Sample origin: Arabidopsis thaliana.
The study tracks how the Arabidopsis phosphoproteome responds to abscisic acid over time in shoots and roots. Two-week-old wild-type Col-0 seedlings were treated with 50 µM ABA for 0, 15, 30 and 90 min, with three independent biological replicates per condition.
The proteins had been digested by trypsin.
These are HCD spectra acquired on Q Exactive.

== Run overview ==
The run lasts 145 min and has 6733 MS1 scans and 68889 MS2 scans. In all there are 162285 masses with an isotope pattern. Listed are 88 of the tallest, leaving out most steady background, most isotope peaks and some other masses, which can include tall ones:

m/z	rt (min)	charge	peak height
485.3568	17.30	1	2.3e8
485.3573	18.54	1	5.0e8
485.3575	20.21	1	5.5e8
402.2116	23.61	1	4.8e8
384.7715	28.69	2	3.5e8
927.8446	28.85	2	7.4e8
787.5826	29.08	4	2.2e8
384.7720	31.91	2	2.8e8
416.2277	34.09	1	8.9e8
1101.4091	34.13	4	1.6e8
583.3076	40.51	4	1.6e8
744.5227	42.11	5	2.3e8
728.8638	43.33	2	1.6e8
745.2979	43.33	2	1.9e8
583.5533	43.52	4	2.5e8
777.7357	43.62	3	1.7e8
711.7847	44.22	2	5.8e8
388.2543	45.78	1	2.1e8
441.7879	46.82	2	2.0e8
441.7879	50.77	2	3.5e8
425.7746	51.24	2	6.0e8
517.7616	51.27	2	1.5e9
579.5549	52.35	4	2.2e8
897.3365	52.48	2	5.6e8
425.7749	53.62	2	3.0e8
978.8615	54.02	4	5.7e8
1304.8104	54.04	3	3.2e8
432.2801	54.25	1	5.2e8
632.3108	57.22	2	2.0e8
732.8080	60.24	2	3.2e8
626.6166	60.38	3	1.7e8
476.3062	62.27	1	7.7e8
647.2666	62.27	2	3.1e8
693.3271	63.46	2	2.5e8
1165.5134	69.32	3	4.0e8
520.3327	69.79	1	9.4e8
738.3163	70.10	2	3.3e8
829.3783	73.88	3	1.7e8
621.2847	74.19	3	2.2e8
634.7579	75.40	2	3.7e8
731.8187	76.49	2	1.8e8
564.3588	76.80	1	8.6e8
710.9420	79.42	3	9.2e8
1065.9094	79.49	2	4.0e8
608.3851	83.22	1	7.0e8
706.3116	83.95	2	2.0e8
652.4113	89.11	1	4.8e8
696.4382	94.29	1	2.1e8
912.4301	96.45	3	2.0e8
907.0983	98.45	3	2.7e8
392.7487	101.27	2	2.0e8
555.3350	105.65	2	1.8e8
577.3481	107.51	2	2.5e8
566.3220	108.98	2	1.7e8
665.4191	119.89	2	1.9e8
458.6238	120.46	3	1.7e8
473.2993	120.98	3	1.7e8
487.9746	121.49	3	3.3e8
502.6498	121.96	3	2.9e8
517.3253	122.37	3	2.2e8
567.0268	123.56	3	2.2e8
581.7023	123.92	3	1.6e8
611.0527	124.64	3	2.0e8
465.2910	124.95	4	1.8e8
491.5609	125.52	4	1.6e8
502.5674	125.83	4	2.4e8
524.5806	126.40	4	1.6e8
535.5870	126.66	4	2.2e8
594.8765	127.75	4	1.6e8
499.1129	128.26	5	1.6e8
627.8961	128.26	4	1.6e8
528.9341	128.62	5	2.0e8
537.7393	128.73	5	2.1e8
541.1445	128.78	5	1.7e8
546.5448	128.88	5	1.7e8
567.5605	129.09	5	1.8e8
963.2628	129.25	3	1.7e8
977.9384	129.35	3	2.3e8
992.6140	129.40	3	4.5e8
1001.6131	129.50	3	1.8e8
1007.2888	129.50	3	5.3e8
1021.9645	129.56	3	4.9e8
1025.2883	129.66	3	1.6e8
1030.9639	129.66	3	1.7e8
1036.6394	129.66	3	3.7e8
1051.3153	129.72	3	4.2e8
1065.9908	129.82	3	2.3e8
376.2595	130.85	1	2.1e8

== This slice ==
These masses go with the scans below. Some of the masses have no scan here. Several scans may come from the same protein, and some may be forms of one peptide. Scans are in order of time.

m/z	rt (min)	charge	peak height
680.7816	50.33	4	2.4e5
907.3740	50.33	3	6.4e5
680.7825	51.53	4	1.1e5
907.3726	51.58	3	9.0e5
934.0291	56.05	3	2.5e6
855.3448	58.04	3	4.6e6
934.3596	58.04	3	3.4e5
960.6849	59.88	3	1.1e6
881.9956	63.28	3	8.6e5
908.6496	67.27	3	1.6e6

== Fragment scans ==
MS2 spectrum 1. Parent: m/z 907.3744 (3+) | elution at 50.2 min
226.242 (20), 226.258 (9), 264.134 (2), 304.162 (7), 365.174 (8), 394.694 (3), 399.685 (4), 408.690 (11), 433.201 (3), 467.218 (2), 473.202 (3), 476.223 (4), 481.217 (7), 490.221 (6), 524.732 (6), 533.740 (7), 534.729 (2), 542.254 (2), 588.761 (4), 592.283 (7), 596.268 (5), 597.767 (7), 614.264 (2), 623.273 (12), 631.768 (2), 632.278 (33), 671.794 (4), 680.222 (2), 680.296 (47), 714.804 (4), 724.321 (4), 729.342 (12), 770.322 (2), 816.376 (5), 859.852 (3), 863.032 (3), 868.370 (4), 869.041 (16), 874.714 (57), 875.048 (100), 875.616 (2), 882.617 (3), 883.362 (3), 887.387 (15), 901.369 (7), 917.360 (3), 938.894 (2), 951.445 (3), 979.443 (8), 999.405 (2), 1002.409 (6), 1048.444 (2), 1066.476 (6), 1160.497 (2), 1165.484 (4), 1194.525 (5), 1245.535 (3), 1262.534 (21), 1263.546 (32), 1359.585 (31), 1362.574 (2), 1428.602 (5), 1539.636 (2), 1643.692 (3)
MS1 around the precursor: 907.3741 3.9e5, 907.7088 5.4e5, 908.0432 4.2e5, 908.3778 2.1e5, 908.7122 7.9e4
Interpretation: RANSYHSYSQS[+79.9663]PPYDYQYEER
Match confidence: 99%
Peak identities:
* 304.162 = y2
* 433.201 = y3
* 596.268 = y4
* 724.321 = y5
* 887.387 = y6
* 1002.409 = y7
* 1165.484 = y8
* 1262.534 = y9
* 631.768 = y9(2+)
* 1359.585 = y10
* 680.296 = y10(2+)
* 592.283 = b5
* 729.342 = b6
* 365.174 = b6(2+)
* 816.376 = b7
* 408.690 = b7(2+)
* 979.443 = b8
* 490.221 = b8(2+)
* 1066.476 = b9
* 533.740 = b9(2+)
* 1194.525 = b10
* 597.767 = b10(2+)
* 859.852 = b14(2+)
* 917.360 = b15(2+)
* 1428.602 = y11-H3PO4
* 714.804 = y11-H3PO4(2+)
* 1643.692 = y13-H3PO4
* 399.685 = b7-H2O(2+)
* 481.217 = b8-H2O(2+)
* 1048.444 = b9-H2O
* 524.732 = b9-H2O(2+)
* 588.761 = b10-H2O(2+)
* 1263.546 = b11-H3PO4
* 632.278 = b11-H3PO4(2+)
* 868.370 = b15-H3PO4(2+)
* 951.445 = a8
* 874.714 = precursor-H3PO4(3+)
* 901.369 = precursor-H2O(3+)
* 473.202 = int(PPYD)
* 875.048 = precursor-H3PO4(3+)+i

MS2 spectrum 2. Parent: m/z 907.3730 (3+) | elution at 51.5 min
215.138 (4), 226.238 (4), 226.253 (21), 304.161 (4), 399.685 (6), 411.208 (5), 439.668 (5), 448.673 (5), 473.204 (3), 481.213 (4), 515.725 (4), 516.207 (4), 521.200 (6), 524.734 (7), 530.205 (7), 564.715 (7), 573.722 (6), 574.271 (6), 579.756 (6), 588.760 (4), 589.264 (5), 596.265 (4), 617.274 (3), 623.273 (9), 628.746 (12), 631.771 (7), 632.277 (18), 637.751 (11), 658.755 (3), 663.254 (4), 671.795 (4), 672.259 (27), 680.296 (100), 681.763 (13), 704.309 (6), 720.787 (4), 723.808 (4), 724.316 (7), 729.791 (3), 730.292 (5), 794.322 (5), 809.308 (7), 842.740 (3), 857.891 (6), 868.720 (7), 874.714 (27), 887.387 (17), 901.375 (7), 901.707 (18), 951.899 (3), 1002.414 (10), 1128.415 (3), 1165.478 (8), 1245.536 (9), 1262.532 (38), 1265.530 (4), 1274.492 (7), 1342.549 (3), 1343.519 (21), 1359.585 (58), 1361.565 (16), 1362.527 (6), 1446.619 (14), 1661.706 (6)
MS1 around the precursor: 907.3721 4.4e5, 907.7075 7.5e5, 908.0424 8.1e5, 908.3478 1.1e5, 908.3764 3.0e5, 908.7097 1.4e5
The same precursor as scan 1. A modification may sit on another residue here, which would move the fragments between the two sites. Recurring here: that scan's y4, y6, y7, y8, y9, y9(2+), y10 and y10(2+).
Interpretation: RANS[+79.9663]YHSYSQSPPYDYQYEER
Match confidence: 99%
Peak identities:
* 304.161 = y2
* 596.265 = y4
* 887.387 = y6
* 1002.414 = y7
* 1165.478 = y8
* 1262.532 = y9
* 631.771 = y9(2+)
* 1359.585 = y10
* 680.296 = y10(2+)
* 1446.619 = y11
* 723.808 = y11(2+)
* 1661.706 = y13
* 809.308 = b6
* 448.673 = b7(2+)
* 530.205 = b8(2+)
* 573.722 = b9(2+)
* 1274.492 = b10
* 637.751 = b10(2+)
* 729.791 = b12(2+)
* 1342.549 = y10-NH3
* 411.208 = b4-H3PO4
* 574.271 = b5-H3PO4
* 399.685 = b7-H3PO4(2+)
* 439.668 = b7-H2O(2+)
* 481.213 = b8-H3PO4(2+)
* 521.200 = b8-H2O(2+)
* 1128.415 = b9-H2O
* 524.734 = b9-H3PO4(2+)
* 564.715 = b9-H2O(2+)
* 588.760 = b10-H3PO4(2+)
* 628.746 = b10-H2O(2+)
* 1343.519 = b11-H2O
* 632.277 = b11-H3PO4(2+)
* 720.787 = b12-H2O(2+)
* 874.714 = precursor-H3PO4(3+)
* 901.375 = precursor-H2O(3+)
* 473.204 = int(PPYD)
* 589.264 = b10-H3PO4(2+)+i
* 730.292 = b12(2+)+i
* 901.707 = precursor-H2O(3+)+i

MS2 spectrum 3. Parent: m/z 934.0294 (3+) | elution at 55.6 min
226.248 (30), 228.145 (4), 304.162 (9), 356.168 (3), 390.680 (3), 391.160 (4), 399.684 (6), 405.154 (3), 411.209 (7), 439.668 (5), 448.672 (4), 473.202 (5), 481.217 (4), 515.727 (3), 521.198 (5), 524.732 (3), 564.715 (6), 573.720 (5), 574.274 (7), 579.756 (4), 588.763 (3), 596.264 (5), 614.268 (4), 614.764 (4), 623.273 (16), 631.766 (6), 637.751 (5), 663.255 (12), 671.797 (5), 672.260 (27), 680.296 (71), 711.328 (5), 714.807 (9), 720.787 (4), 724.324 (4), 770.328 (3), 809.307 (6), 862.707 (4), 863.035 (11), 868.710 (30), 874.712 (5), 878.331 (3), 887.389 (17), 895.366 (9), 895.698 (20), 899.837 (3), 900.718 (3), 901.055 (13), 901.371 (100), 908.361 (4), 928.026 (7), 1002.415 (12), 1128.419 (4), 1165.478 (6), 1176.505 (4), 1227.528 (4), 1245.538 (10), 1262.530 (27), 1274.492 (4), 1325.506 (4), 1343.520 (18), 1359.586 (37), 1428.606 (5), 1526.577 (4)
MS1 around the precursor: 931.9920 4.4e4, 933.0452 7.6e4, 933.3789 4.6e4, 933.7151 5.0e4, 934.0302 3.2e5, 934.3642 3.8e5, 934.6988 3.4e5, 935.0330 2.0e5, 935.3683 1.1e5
Against scan 1, this peptide measures about 79.97 Da heavier. Recurring here: scan 1's y5, y6, y7, y8, y9, y9(2+), y10 and y10(2+). Moved by the same mass, divided by the ion's charge: scan 1's b6 to 809.307, b6(2+) to 405.154, b7(2+) to 448.672, b9(2+) to 573.720, b10 to 1274.492.
Interpretation: RANS[+79.9663]YHSYSQS[+79.9663]PPYDYQYEER
Match confidence: 99%
Peak identities:
* 304.162 = y2
* 596.264 = y4
* 724.324 = y5
* 887.389 = y6
* 1002.415 = y7
* 1165.478 = y8
* 1262.530 = y9
* 631.766 = y9(2+)
* 1359.586 = y10
* 680.296 = y10(2+)
* 1526.577 = y11
* 228.145 = b2
* 809.307 = b6
* 405.154 = b6(2+)
* 448.672 = b7(2+)
* 573.720 = b9(2+)
* 1274.492 = b10
* 637.751 = b10(2+)
* 899.837 = b14(2+)
* 1428.606 = y11-H3PO4
* 714.807 = y11-H3PO4(2+)
* 411.209 = b4-H3PO4
* 574.274 = b5-H3PO4
* 711.328 = b6-H3PO4
* 356.168 = b6-H3PO4(2+)
* 878.331 = b7-H2O
* 399.684 = b7-H3PO4(2+)
* 439.668 = b7-H2O(2+)
* 481.217 = b8-H3PO4(2+)
* 521.198 = b8-H2O(2+)
* 1128.419 = b9-H2O
* 524.732 = b9-H3PO4(2+)
* 564.715 = b9-H2O(2+)
* 1176.505 = b10-H3PO4
* 588.763 = b10-H3PO4(2+)
* 1343.520 = b11-H3PO4
* 720.787 = b12-H3PO4(2+)
* 908.361 = b15-H3PO4(2+)
* 901.371 = precursor-H3PO4(3+)
* 928.026 = precursor-H2O(3+)
* 473.202 = int(PPYD)

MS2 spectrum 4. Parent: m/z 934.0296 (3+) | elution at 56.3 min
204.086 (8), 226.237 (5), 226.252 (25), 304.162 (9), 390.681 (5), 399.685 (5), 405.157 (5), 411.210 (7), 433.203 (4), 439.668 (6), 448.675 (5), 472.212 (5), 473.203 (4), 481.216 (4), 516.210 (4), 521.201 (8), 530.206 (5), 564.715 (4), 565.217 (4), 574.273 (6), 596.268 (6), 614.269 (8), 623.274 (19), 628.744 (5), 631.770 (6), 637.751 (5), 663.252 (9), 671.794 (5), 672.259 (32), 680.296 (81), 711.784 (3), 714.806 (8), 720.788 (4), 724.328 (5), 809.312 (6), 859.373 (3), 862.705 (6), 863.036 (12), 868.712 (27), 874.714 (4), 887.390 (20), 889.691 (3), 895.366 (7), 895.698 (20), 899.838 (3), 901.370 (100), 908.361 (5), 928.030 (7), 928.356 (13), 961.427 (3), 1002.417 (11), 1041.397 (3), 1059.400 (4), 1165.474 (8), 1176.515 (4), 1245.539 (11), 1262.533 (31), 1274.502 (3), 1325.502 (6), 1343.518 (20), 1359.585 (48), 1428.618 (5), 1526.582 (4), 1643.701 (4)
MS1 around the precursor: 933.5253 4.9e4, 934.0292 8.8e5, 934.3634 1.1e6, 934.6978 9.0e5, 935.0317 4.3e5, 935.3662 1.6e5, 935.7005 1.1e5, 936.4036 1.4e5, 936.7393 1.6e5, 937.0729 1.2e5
Same precursor as scan 3. Recurring here: that scan's y6, y7, y8, y9, y9(2+), y10, y10(2+) and y11.
Interpretation: RANS[+79.9663]YHSYSQS[+79.9663]PPYDYQYEER
Match confidence: 98%
Peak identities:
* 304.162 = y2
* 433.203 = y3
* 596.268 = y4
* 724.328 = y5
* 887.390 = y6
* 1002.417 = y7
* 1165.474 = y8
* 1262.533 = y9
* 631.770 = y9(2+)
* 1359.585 = y10
* 680.296 = y10(2+)
* 1526.582 = y11
* 809.312 = b6
* 405.157 = b6(2+)
* 448.675 = b7(2+)
* 1059.400 = b8
* 530.206 = b8(2+)
* 1274.502 = b10
* 637.751 = b10(2+)
* 899.838 = b14(2+)
* 1428.618 = y11-H3PO4
* 714.806 = y11-H3PO4(2+)
* 1643.701 = y13-H3PO4
* 411.210 = b4-H3PO4
* 574.273 = b5-H3PO4
* 399.685 = b7-H3PO4(2+)
* 439.668 = b7-H2O(2+)
* 961.427 = b8-H3PO4
* 1041.397 = b8-H2O
* 481.216 = b8-H3PO4(2+)
* 521.201 = b8-H2O(2+)
* 564.715 = b9-H2O(2+)
* 1176.515 = b10-H3PO4
* 628.744 = b10-H2O(2+)
* 1343.518 = b11-H3PO4
* 720.788 = b12-H3PO4(2+)
* 908.361 = b15-H3PO4(2+)
* 901.370 = precursor-H3PO4(3+)
* 928.030 = precursor-H2O(3+)
* 928.356 = precursor-NH3(3+)
* 473.203 = int(PPYD)
* 565.217 = b9-H2O(2+)+i

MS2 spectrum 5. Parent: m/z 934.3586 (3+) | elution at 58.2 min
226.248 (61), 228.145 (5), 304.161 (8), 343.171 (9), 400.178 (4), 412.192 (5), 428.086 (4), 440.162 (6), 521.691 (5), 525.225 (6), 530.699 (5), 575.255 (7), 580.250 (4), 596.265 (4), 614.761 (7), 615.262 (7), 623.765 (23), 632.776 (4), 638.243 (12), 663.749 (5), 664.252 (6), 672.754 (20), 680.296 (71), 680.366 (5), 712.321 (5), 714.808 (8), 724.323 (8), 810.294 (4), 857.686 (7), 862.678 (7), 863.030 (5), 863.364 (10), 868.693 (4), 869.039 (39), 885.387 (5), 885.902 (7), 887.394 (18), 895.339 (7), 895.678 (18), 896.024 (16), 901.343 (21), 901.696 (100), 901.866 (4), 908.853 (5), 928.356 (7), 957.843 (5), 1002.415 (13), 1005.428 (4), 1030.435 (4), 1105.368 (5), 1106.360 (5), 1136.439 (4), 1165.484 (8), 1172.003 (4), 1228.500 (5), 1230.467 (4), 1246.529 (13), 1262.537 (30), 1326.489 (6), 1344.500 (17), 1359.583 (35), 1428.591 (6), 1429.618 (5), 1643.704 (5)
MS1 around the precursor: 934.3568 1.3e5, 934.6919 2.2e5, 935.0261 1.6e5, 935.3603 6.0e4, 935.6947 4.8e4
Against scan 4, this peptide measures about 0.99 Da heavier. The peaks in common include that scan's y4, y5, y6, y7, y8, y9, y10 and y10(2+).
Interpretation: RAN[+0.9840]S[+79.9663]Y[+79.9663]HSYSQSPPYDYQYEER
Match confidence: 90%
Peak identities:
* 304.161 = y2
* 596.265 = y4
* 724.323 = y5
* 887.394 = y6
* 1002.415 = y7
* 1165.484 = y8
* 1262.537 = y9
* 1359.583 = y10
* 680.296 = y10(2+)
* 228.145 = b2
* 343.171 = b3
* 957.843 = b15(2+)
* 1428.591 = y11-H2O
* 714.808 = y11-H2O(2+)
* 1643.704 = y13-H2O
* 412.192 = b4-H3PO4
* 440.162 = b7-H3PO4(2+)
* 521.691 = b8-H3PO4(2+)
* 1344.500 = b11-H3PO4
* 672.754 = b11-H3PO4(2+)
* 908.853 = b15-H3PO4(2+)
* 901.696 = precursor-H3PO4(3+)
* 928.356 = precursor-H2O(3+)

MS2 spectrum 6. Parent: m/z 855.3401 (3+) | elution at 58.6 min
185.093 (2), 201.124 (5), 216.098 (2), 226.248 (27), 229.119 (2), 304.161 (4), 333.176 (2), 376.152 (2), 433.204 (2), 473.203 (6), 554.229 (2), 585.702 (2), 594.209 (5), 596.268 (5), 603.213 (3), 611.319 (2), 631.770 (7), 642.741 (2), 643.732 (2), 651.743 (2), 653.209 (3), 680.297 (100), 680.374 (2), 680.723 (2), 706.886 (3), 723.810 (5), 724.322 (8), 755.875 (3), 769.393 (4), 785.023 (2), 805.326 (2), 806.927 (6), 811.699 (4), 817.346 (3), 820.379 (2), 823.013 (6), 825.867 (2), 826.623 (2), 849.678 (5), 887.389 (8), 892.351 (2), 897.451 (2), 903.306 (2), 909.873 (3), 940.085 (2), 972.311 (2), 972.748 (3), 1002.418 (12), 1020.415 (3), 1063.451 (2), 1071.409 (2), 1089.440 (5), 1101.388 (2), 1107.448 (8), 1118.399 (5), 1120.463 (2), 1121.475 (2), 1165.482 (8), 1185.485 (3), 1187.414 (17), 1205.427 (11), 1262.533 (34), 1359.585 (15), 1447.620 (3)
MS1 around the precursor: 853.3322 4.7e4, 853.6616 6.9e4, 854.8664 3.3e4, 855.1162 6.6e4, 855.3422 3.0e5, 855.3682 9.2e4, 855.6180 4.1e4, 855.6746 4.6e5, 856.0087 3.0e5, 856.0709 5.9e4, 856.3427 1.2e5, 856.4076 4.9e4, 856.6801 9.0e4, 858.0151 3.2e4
Against scan 2, this peptide measures about 156.10 Da lighter. Recurring here: that scan's y6, y7, y8, y9, y9(2+), y10, y10(2+) and y11(2+). Moved by the same mass, divided by the ion's charge: scan 2's b6 to 653.209 (b5 here), b10 to 1118.399 (b9 here), b12(2+) to 651.743 (b11(2+) here).
Interpretation: ANS[+79.9663]YHSYSQSPPYDYQYEER
Match confidence: 85%
Could also be: ANSYHS[+79.9663]YSQSPPYDYQYEER, probability 10%
The doubt is over which residue is modified.
Peak identities for the leading candidate:
* 304.161 = y2
* 433.204 = y3
* 596.268 = y4
* 724.322 = y5
* 887.389 = y6
* 1002.418 = y7
* 1165.482 = y8
* 1262.533 = y9
* 631.770 = y9(2+)
* 1359.585 = y10
* 680.297 = y10(2+)
* 723.810 = y11(2+)
* 653.209 = b5
* 903.306 = b7
* 1118.399 = b9
* 1205.427 = b10
* 603.213 = b10(2+)
* 651.743 = b11(2+)
* 805.326 = b7-H3PO4
* 892.351 = b8-H3PO4
* 1020.415 = b9-H3PO4
* 1107.448 = b10-H3PO4
* 1187.414 = b10-H2O
* 554.229 = b10-H3PO4(2+)
* 594.209 = b10-H2O(2+)
* 642.741 = b11-H2O(2+)
* 185.093 = int(SP)
* 216.098 = int(SQ)
* 376.152 = int(PYD)
* 473.203 = int(PPYD)

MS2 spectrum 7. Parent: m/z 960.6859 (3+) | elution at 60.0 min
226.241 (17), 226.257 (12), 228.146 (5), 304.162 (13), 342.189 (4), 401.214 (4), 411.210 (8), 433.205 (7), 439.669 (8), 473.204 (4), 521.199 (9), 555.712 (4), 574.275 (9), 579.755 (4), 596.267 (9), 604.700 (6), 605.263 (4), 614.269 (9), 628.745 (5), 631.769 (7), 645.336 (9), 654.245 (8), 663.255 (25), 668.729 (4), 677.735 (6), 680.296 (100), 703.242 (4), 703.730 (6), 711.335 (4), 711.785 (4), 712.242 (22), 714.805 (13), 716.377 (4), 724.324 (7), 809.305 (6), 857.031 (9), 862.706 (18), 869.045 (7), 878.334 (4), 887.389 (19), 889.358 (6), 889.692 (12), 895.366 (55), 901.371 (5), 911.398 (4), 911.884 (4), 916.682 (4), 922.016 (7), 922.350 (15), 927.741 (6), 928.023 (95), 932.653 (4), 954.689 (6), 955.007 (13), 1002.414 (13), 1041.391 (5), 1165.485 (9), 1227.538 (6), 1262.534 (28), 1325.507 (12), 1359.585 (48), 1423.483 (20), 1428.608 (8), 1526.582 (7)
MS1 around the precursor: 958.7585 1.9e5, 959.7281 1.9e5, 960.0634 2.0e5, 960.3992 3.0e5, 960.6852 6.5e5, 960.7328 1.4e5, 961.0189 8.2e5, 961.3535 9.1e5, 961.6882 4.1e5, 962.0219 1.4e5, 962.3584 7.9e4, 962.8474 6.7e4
Relative to scan 4, the neutral mass is about 79.97 Da heavier. Shared peaks include scan 4's y6, y7, y8, y9, y9(2+), y10, y10(2+) and y11. Shifted by that mass, divided by the ion's charge: scan 4's b10(2+) to 677.735.
Interpretation: RANS[+79.9663]YHS[+79.9663]YSQS[+79.9663]PPYDYQYEER
Match confidence: 98%
Peak identities:
* 304.162 = y2
* 433.205 = y3
* 596.267 = y4
* 724.324 = y5
* 887.389 = y6
* 1002.414 = y7
* 1165.485 = y8
* 1262.534 = y9
* 631.769 = y9(2+)
* 1359.585 = y10
* 680.296 = y10(2+)
* 1526.582 = y11
* 228.146 = b2
* 342.189 = b3
* 809.305 = b6
* 677.735 = b10(2+)
* 1428.608 = y11-H3PO4
* 714.805 = y11-H3PO4(2+)
* 411.210 = b4-H3PO4
* 574.275 = b5-H3PO4
* 654.245 = b5-H2O
* 711.335 = b6-H3PO4
* 878.334 = b7-H3PO4
* 439.669 = b7-H3PO4(2+)
* 1041.391 = b8-H3PO4
* 521.199 = b8-H3PO4(2+)
* 604.700 = b9-H2O(2+)
* 628.745 = b10-H3PO4(2+)
* 668.729 = b10-H2O(2+)
* 1423.483 = b11-H3PO4
* 712.242 = b11-H3PO4(2+)
* 928.023 = precursor-H3PO4(3+)
* 954.689 = precursor-H2O(3+)
* 955.007 = precursor-NH3(3+)
* 473.204 = int(PPYD)

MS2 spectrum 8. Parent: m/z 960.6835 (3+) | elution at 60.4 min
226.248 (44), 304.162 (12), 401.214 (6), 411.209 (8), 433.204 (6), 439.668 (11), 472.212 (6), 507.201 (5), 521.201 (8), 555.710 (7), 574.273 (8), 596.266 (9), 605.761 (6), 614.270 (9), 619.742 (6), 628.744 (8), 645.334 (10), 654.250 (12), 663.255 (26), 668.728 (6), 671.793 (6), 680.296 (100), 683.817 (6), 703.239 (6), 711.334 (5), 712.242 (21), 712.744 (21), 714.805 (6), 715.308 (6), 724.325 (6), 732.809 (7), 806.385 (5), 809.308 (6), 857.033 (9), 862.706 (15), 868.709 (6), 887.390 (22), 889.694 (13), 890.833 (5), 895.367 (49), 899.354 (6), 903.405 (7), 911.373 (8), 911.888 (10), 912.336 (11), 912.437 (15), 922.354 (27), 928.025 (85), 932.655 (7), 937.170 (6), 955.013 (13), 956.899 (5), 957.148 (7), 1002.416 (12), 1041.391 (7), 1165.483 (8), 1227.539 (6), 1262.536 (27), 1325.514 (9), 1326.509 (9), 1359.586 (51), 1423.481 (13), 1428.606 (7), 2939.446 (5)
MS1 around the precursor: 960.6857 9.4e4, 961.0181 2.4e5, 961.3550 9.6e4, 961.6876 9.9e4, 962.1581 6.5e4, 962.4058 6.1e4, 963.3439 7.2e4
The same precursor as scan 7 and at about the same time. Shared peaks include scan 7's y4, y5, y6, y7, y8, y9, y10 and y10(2+).
Interpretation: RANS[+79.9663]YHS[+79.9663]YSQS[+79.9663]PPYDYQYEER
Match confidence: 90%
Peak identities:
* 304.162 = y2
* 433.204 = y3
* 596.266 = y4
* 724.325 = y5
* 887.390 = y6
* 1002.416 = y7
* 1165.483 = y8
* 1262.536 = y9
* 1359.586 = y10
* 680.296 = y10(2+)
* 809.308 = b6
* 1428.606 = y11-H3PO4
* 714.805 = y11-H3PO4(2+)
* 411.209 = b4-H3PO4
* 574.273 = b5-H3PO4
* 711.334 = b6-H3PO4
* 439.668 = b7-H3PO4(2+)
* 1041.391 = b8-H3PO4
* 521.201 = b8-H3PO4(2+)
* 628.744 = b10-H3PO4(2+)
* 668.728 = b10-H2O(2+)
* 1423.481 = b11-H3PO4
* 712.242 = b11-H3PO4(2+)
* 890.833 = b14-H3PO4(2+)
* 928.025 = precursor-H3PO4(3+)
* 955.013 = precursor-NH3(3+)
* 712.744 = b11-H3PO4(2+)+i
* 715.308 = y11-H3PO4(2+)+i

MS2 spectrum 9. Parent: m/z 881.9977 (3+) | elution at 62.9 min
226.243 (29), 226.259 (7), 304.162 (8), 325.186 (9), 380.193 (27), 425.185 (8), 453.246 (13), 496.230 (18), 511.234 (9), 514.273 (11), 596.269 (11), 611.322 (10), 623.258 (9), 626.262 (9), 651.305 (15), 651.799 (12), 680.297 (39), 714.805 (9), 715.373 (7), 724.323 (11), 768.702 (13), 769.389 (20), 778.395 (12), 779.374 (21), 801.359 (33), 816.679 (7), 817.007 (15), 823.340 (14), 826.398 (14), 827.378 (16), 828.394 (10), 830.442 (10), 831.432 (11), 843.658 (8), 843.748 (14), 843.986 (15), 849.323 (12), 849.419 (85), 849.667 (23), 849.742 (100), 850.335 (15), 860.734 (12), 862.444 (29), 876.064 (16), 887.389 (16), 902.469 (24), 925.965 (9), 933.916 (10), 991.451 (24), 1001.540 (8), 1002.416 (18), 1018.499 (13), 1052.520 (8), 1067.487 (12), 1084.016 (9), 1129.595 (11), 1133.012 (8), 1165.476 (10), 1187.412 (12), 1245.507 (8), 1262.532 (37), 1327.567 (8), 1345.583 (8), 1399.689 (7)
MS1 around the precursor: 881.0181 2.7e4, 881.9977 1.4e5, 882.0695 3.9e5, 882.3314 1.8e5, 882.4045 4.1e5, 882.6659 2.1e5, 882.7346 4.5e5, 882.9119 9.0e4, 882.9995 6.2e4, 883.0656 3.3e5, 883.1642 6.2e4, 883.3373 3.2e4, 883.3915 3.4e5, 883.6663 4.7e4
Against scan 6, this peptide measures about 79.97 Da heavier. Shared peaks include that scan's y2, y4, y5, y6, y7, y8, y9 and y10(2+).
Interpretation: ANSYHSYS[+79.9663]QS[+79.9663]PPYDYQYEER
Match confidence: 75%
Could also be: ANS[+79.9663]YHSYSQS[+79.9663]PPYDYQYEER, probability 10%; ANSYHS[+79.9663]YSQS[+79.9663]PPYDYQYEER, probability 5%
The doubt is over which residue is modified.
Peak identities for the leading candidate:
* 304.162 = y2
* 596.269 = y4
* 724.323 = y5
* 887.389 = y6
* 1002.416 = y7
* 1165.476 = y8
* 1262.532 = y9
* 680.297 = y10(2+)
* 823.340 = b7
* 1245.507 = y9-NH3
* 623.258 = y9-NH3(2+)
* 714.805 = y11-H3PO4(2+)
* 1187.412 = b10-H3PO4

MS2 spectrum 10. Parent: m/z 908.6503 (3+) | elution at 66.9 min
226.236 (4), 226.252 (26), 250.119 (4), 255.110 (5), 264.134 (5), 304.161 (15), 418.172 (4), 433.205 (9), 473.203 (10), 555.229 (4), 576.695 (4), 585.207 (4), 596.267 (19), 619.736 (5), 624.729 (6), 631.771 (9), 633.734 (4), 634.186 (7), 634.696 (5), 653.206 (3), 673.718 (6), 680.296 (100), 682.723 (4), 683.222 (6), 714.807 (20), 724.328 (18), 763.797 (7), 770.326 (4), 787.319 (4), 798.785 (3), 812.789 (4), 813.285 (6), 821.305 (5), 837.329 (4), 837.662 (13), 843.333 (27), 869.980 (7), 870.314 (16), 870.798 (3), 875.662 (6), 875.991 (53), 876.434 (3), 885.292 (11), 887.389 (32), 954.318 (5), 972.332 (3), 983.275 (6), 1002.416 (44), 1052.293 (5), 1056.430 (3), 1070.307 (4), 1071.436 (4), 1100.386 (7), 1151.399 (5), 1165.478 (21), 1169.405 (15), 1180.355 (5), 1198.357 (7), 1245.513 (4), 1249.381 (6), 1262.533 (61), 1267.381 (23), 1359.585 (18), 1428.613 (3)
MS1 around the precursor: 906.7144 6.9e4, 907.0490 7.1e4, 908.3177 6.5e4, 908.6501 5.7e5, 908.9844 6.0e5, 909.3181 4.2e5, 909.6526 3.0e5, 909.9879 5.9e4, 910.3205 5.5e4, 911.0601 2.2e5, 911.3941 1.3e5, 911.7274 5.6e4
Compared with scan 6, the neutral mass is about 159.93 Da heavier. Recurring here: that scan's y5, y6, y7, y8, y9, y9(2+), y10 and y10(2+).
Interpretation: ANS[+79.9663]YHS[+79.9663]YSQS[+79.9663]PPYDYQYEER
Match confidence: 85%
Could also be: another sequence or form, probability 15%
Peak identities:
* 304.161 = y2
* 433.205 = y3
* 596.267 = y4
* 724.328 = y5
* 887.389 = y6
* 1002.416 = y7
* 1165.478 = y8
* 1262.533 = y9
* 631.771 = y9(2+)
* 1359.585 = y10
* 680.296 = y10(2+)
* 763.797 = y11(2+)
* 653.206 = b5
* 983.275 = b7
* 1070.307 = b8
* 1198.357 = b9
* 1245.513 = y9-NH3
* 1428.613 = y11-H3PO4
* 714.807 = y11-H3PO4(2+)
* 255.110 = b3-H3PO4
* 418.172 = b4-H3PO4
* 555.229 = b5-H3PO4
* 885.292 = b7-H3PO4
* 972.332 = b8-H3PO4
* 1052.293 = b8-H2O
* 1100.386 = b9-H3PO4
* 1180.355 = b9-H2O
* 1267.381 = b10-H3PO4
* 682.723 = b11-H3PO4(2+)
* 875.991 = precursor-H3PO4(3+)
* 473.203 = int(PPYD)
* 683.222 = b11-H3PO4(2+)+i

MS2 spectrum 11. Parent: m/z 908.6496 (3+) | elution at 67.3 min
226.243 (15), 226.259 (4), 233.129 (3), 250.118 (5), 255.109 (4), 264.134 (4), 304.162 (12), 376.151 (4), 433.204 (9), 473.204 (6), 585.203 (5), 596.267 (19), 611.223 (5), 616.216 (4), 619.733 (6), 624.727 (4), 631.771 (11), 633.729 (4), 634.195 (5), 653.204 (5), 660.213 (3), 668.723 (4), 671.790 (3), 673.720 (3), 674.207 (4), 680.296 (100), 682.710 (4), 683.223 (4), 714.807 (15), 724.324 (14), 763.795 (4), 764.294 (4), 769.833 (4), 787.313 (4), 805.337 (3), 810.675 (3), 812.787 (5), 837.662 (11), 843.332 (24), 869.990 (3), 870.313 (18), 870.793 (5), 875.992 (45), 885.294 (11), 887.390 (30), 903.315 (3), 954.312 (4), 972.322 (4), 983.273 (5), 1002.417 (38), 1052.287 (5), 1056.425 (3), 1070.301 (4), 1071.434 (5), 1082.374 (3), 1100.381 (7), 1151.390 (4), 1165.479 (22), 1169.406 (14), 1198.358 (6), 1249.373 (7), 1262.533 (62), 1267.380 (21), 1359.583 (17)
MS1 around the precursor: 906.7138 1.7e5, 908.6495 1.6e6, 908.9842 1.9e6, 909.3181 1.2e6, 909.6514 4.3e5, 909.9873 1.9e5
Same precursor as scan 10 and at about the same time. The peaks in common include scan 10's y6, y7, y8, y9, y9(2+), y10, y10(2+) and y11(2+).
Interpretation: ANS[+79.9663]YHS[+79.9663]YSQS[+79.9663]PPYDYQYEER
Match confidence: 60%
Could also be: ANSY[+79.9663]HS[+79.9663]YSQS[+79.9663]PPYDYQYEER, probability 20%; another sequence or form, probability 20%
The doubt is over which residue is modified.
Peak identities for the leading candidate:
* 304.162 = y2
* 433.204 = y3
* 596.267 = y4
* 724.324 = y5
* 887.390 = y6
* 1002.417 = y7
* 1165.479 = y8
* 1262.533 = y9
* 631.771 = y9(2+)
* 1359.583 = y10
* 680.296 = y10(2+)
* 763.795 = y11(2+)
* 653.204 = b5
* 983.273 = b7
* 1070.301 = b8
* 1198.358 = b9
* 714.807 = y11-H3PO4(2+)
* 255.109 = b3-H3PO4
* 885.294 = b7-H3PO4
* 972.322 = b8-H3PO4
* 1052.287 = b8-H2O
* 1100.381 = b9-H3PO4
* 1267.380 = b10-H3PO4
* 634.195 = b10-H3PO4(2+)
* 875.992 = precursor-H3PO4(3+)
* 376.151 = int(PYD)
* 473.204 = int(PPYD)
* 764.294 = y11(2+)+i

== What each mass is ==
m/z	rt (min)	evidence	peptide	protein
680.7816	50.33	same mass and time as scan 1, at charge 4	RANSYHSYSQS[+79.9663]PPYDYQYEER	AGD14
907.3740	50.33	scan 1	RANSYHSYSQS[+79.9663]PPYDYQYEER	AGD14
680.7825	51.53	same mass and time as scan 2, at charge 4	RANS[+79.9663]YHSYSQSPPYDYQYEER	AGD14
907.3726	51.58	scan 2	RANS[+79.9663]YHSYSQSPPYDYQYEER	AGD14
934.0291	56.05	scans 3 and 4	RANS[+79.9663]YHSYSQS[+79.9663]PPYDYQYEER	AGD14
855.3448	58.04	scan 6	ANS[+79.9663]YHSYSQSPPYDYQYEER (site uncertain)	AGD14
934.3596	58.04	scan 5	RAN[+0.9840]S[+79.9663]Y[+79.9663]HSYSQSPPYDYQYEER	AGD14
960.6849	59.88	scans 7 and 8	RANS[+79.9663]YHS[+79.9663]YSQS[+79.9663]PPYDYQYEER	AGD14
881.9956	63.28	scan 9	ANSYHSYS[+79.9663]QS[+79.9663]PPYDYQYEER (site uncertain)	AGD14
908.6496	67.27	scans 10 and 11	ANS[+79.9663]YHS[+79.9663]YSQS[+79.9663]PPYDYQYEER	AGD14

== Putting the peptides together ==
- Scans 1, 2, 3, 4, 5, 6, 7, 8, 9 and 10: 2 peptides of Probable ADP-ribosylation factor GTPase-activating protein AGD14 (AGD14, Q8RXE7). These scans cover residues 147-167 of its 649 residues. Scan 11 may belong here too.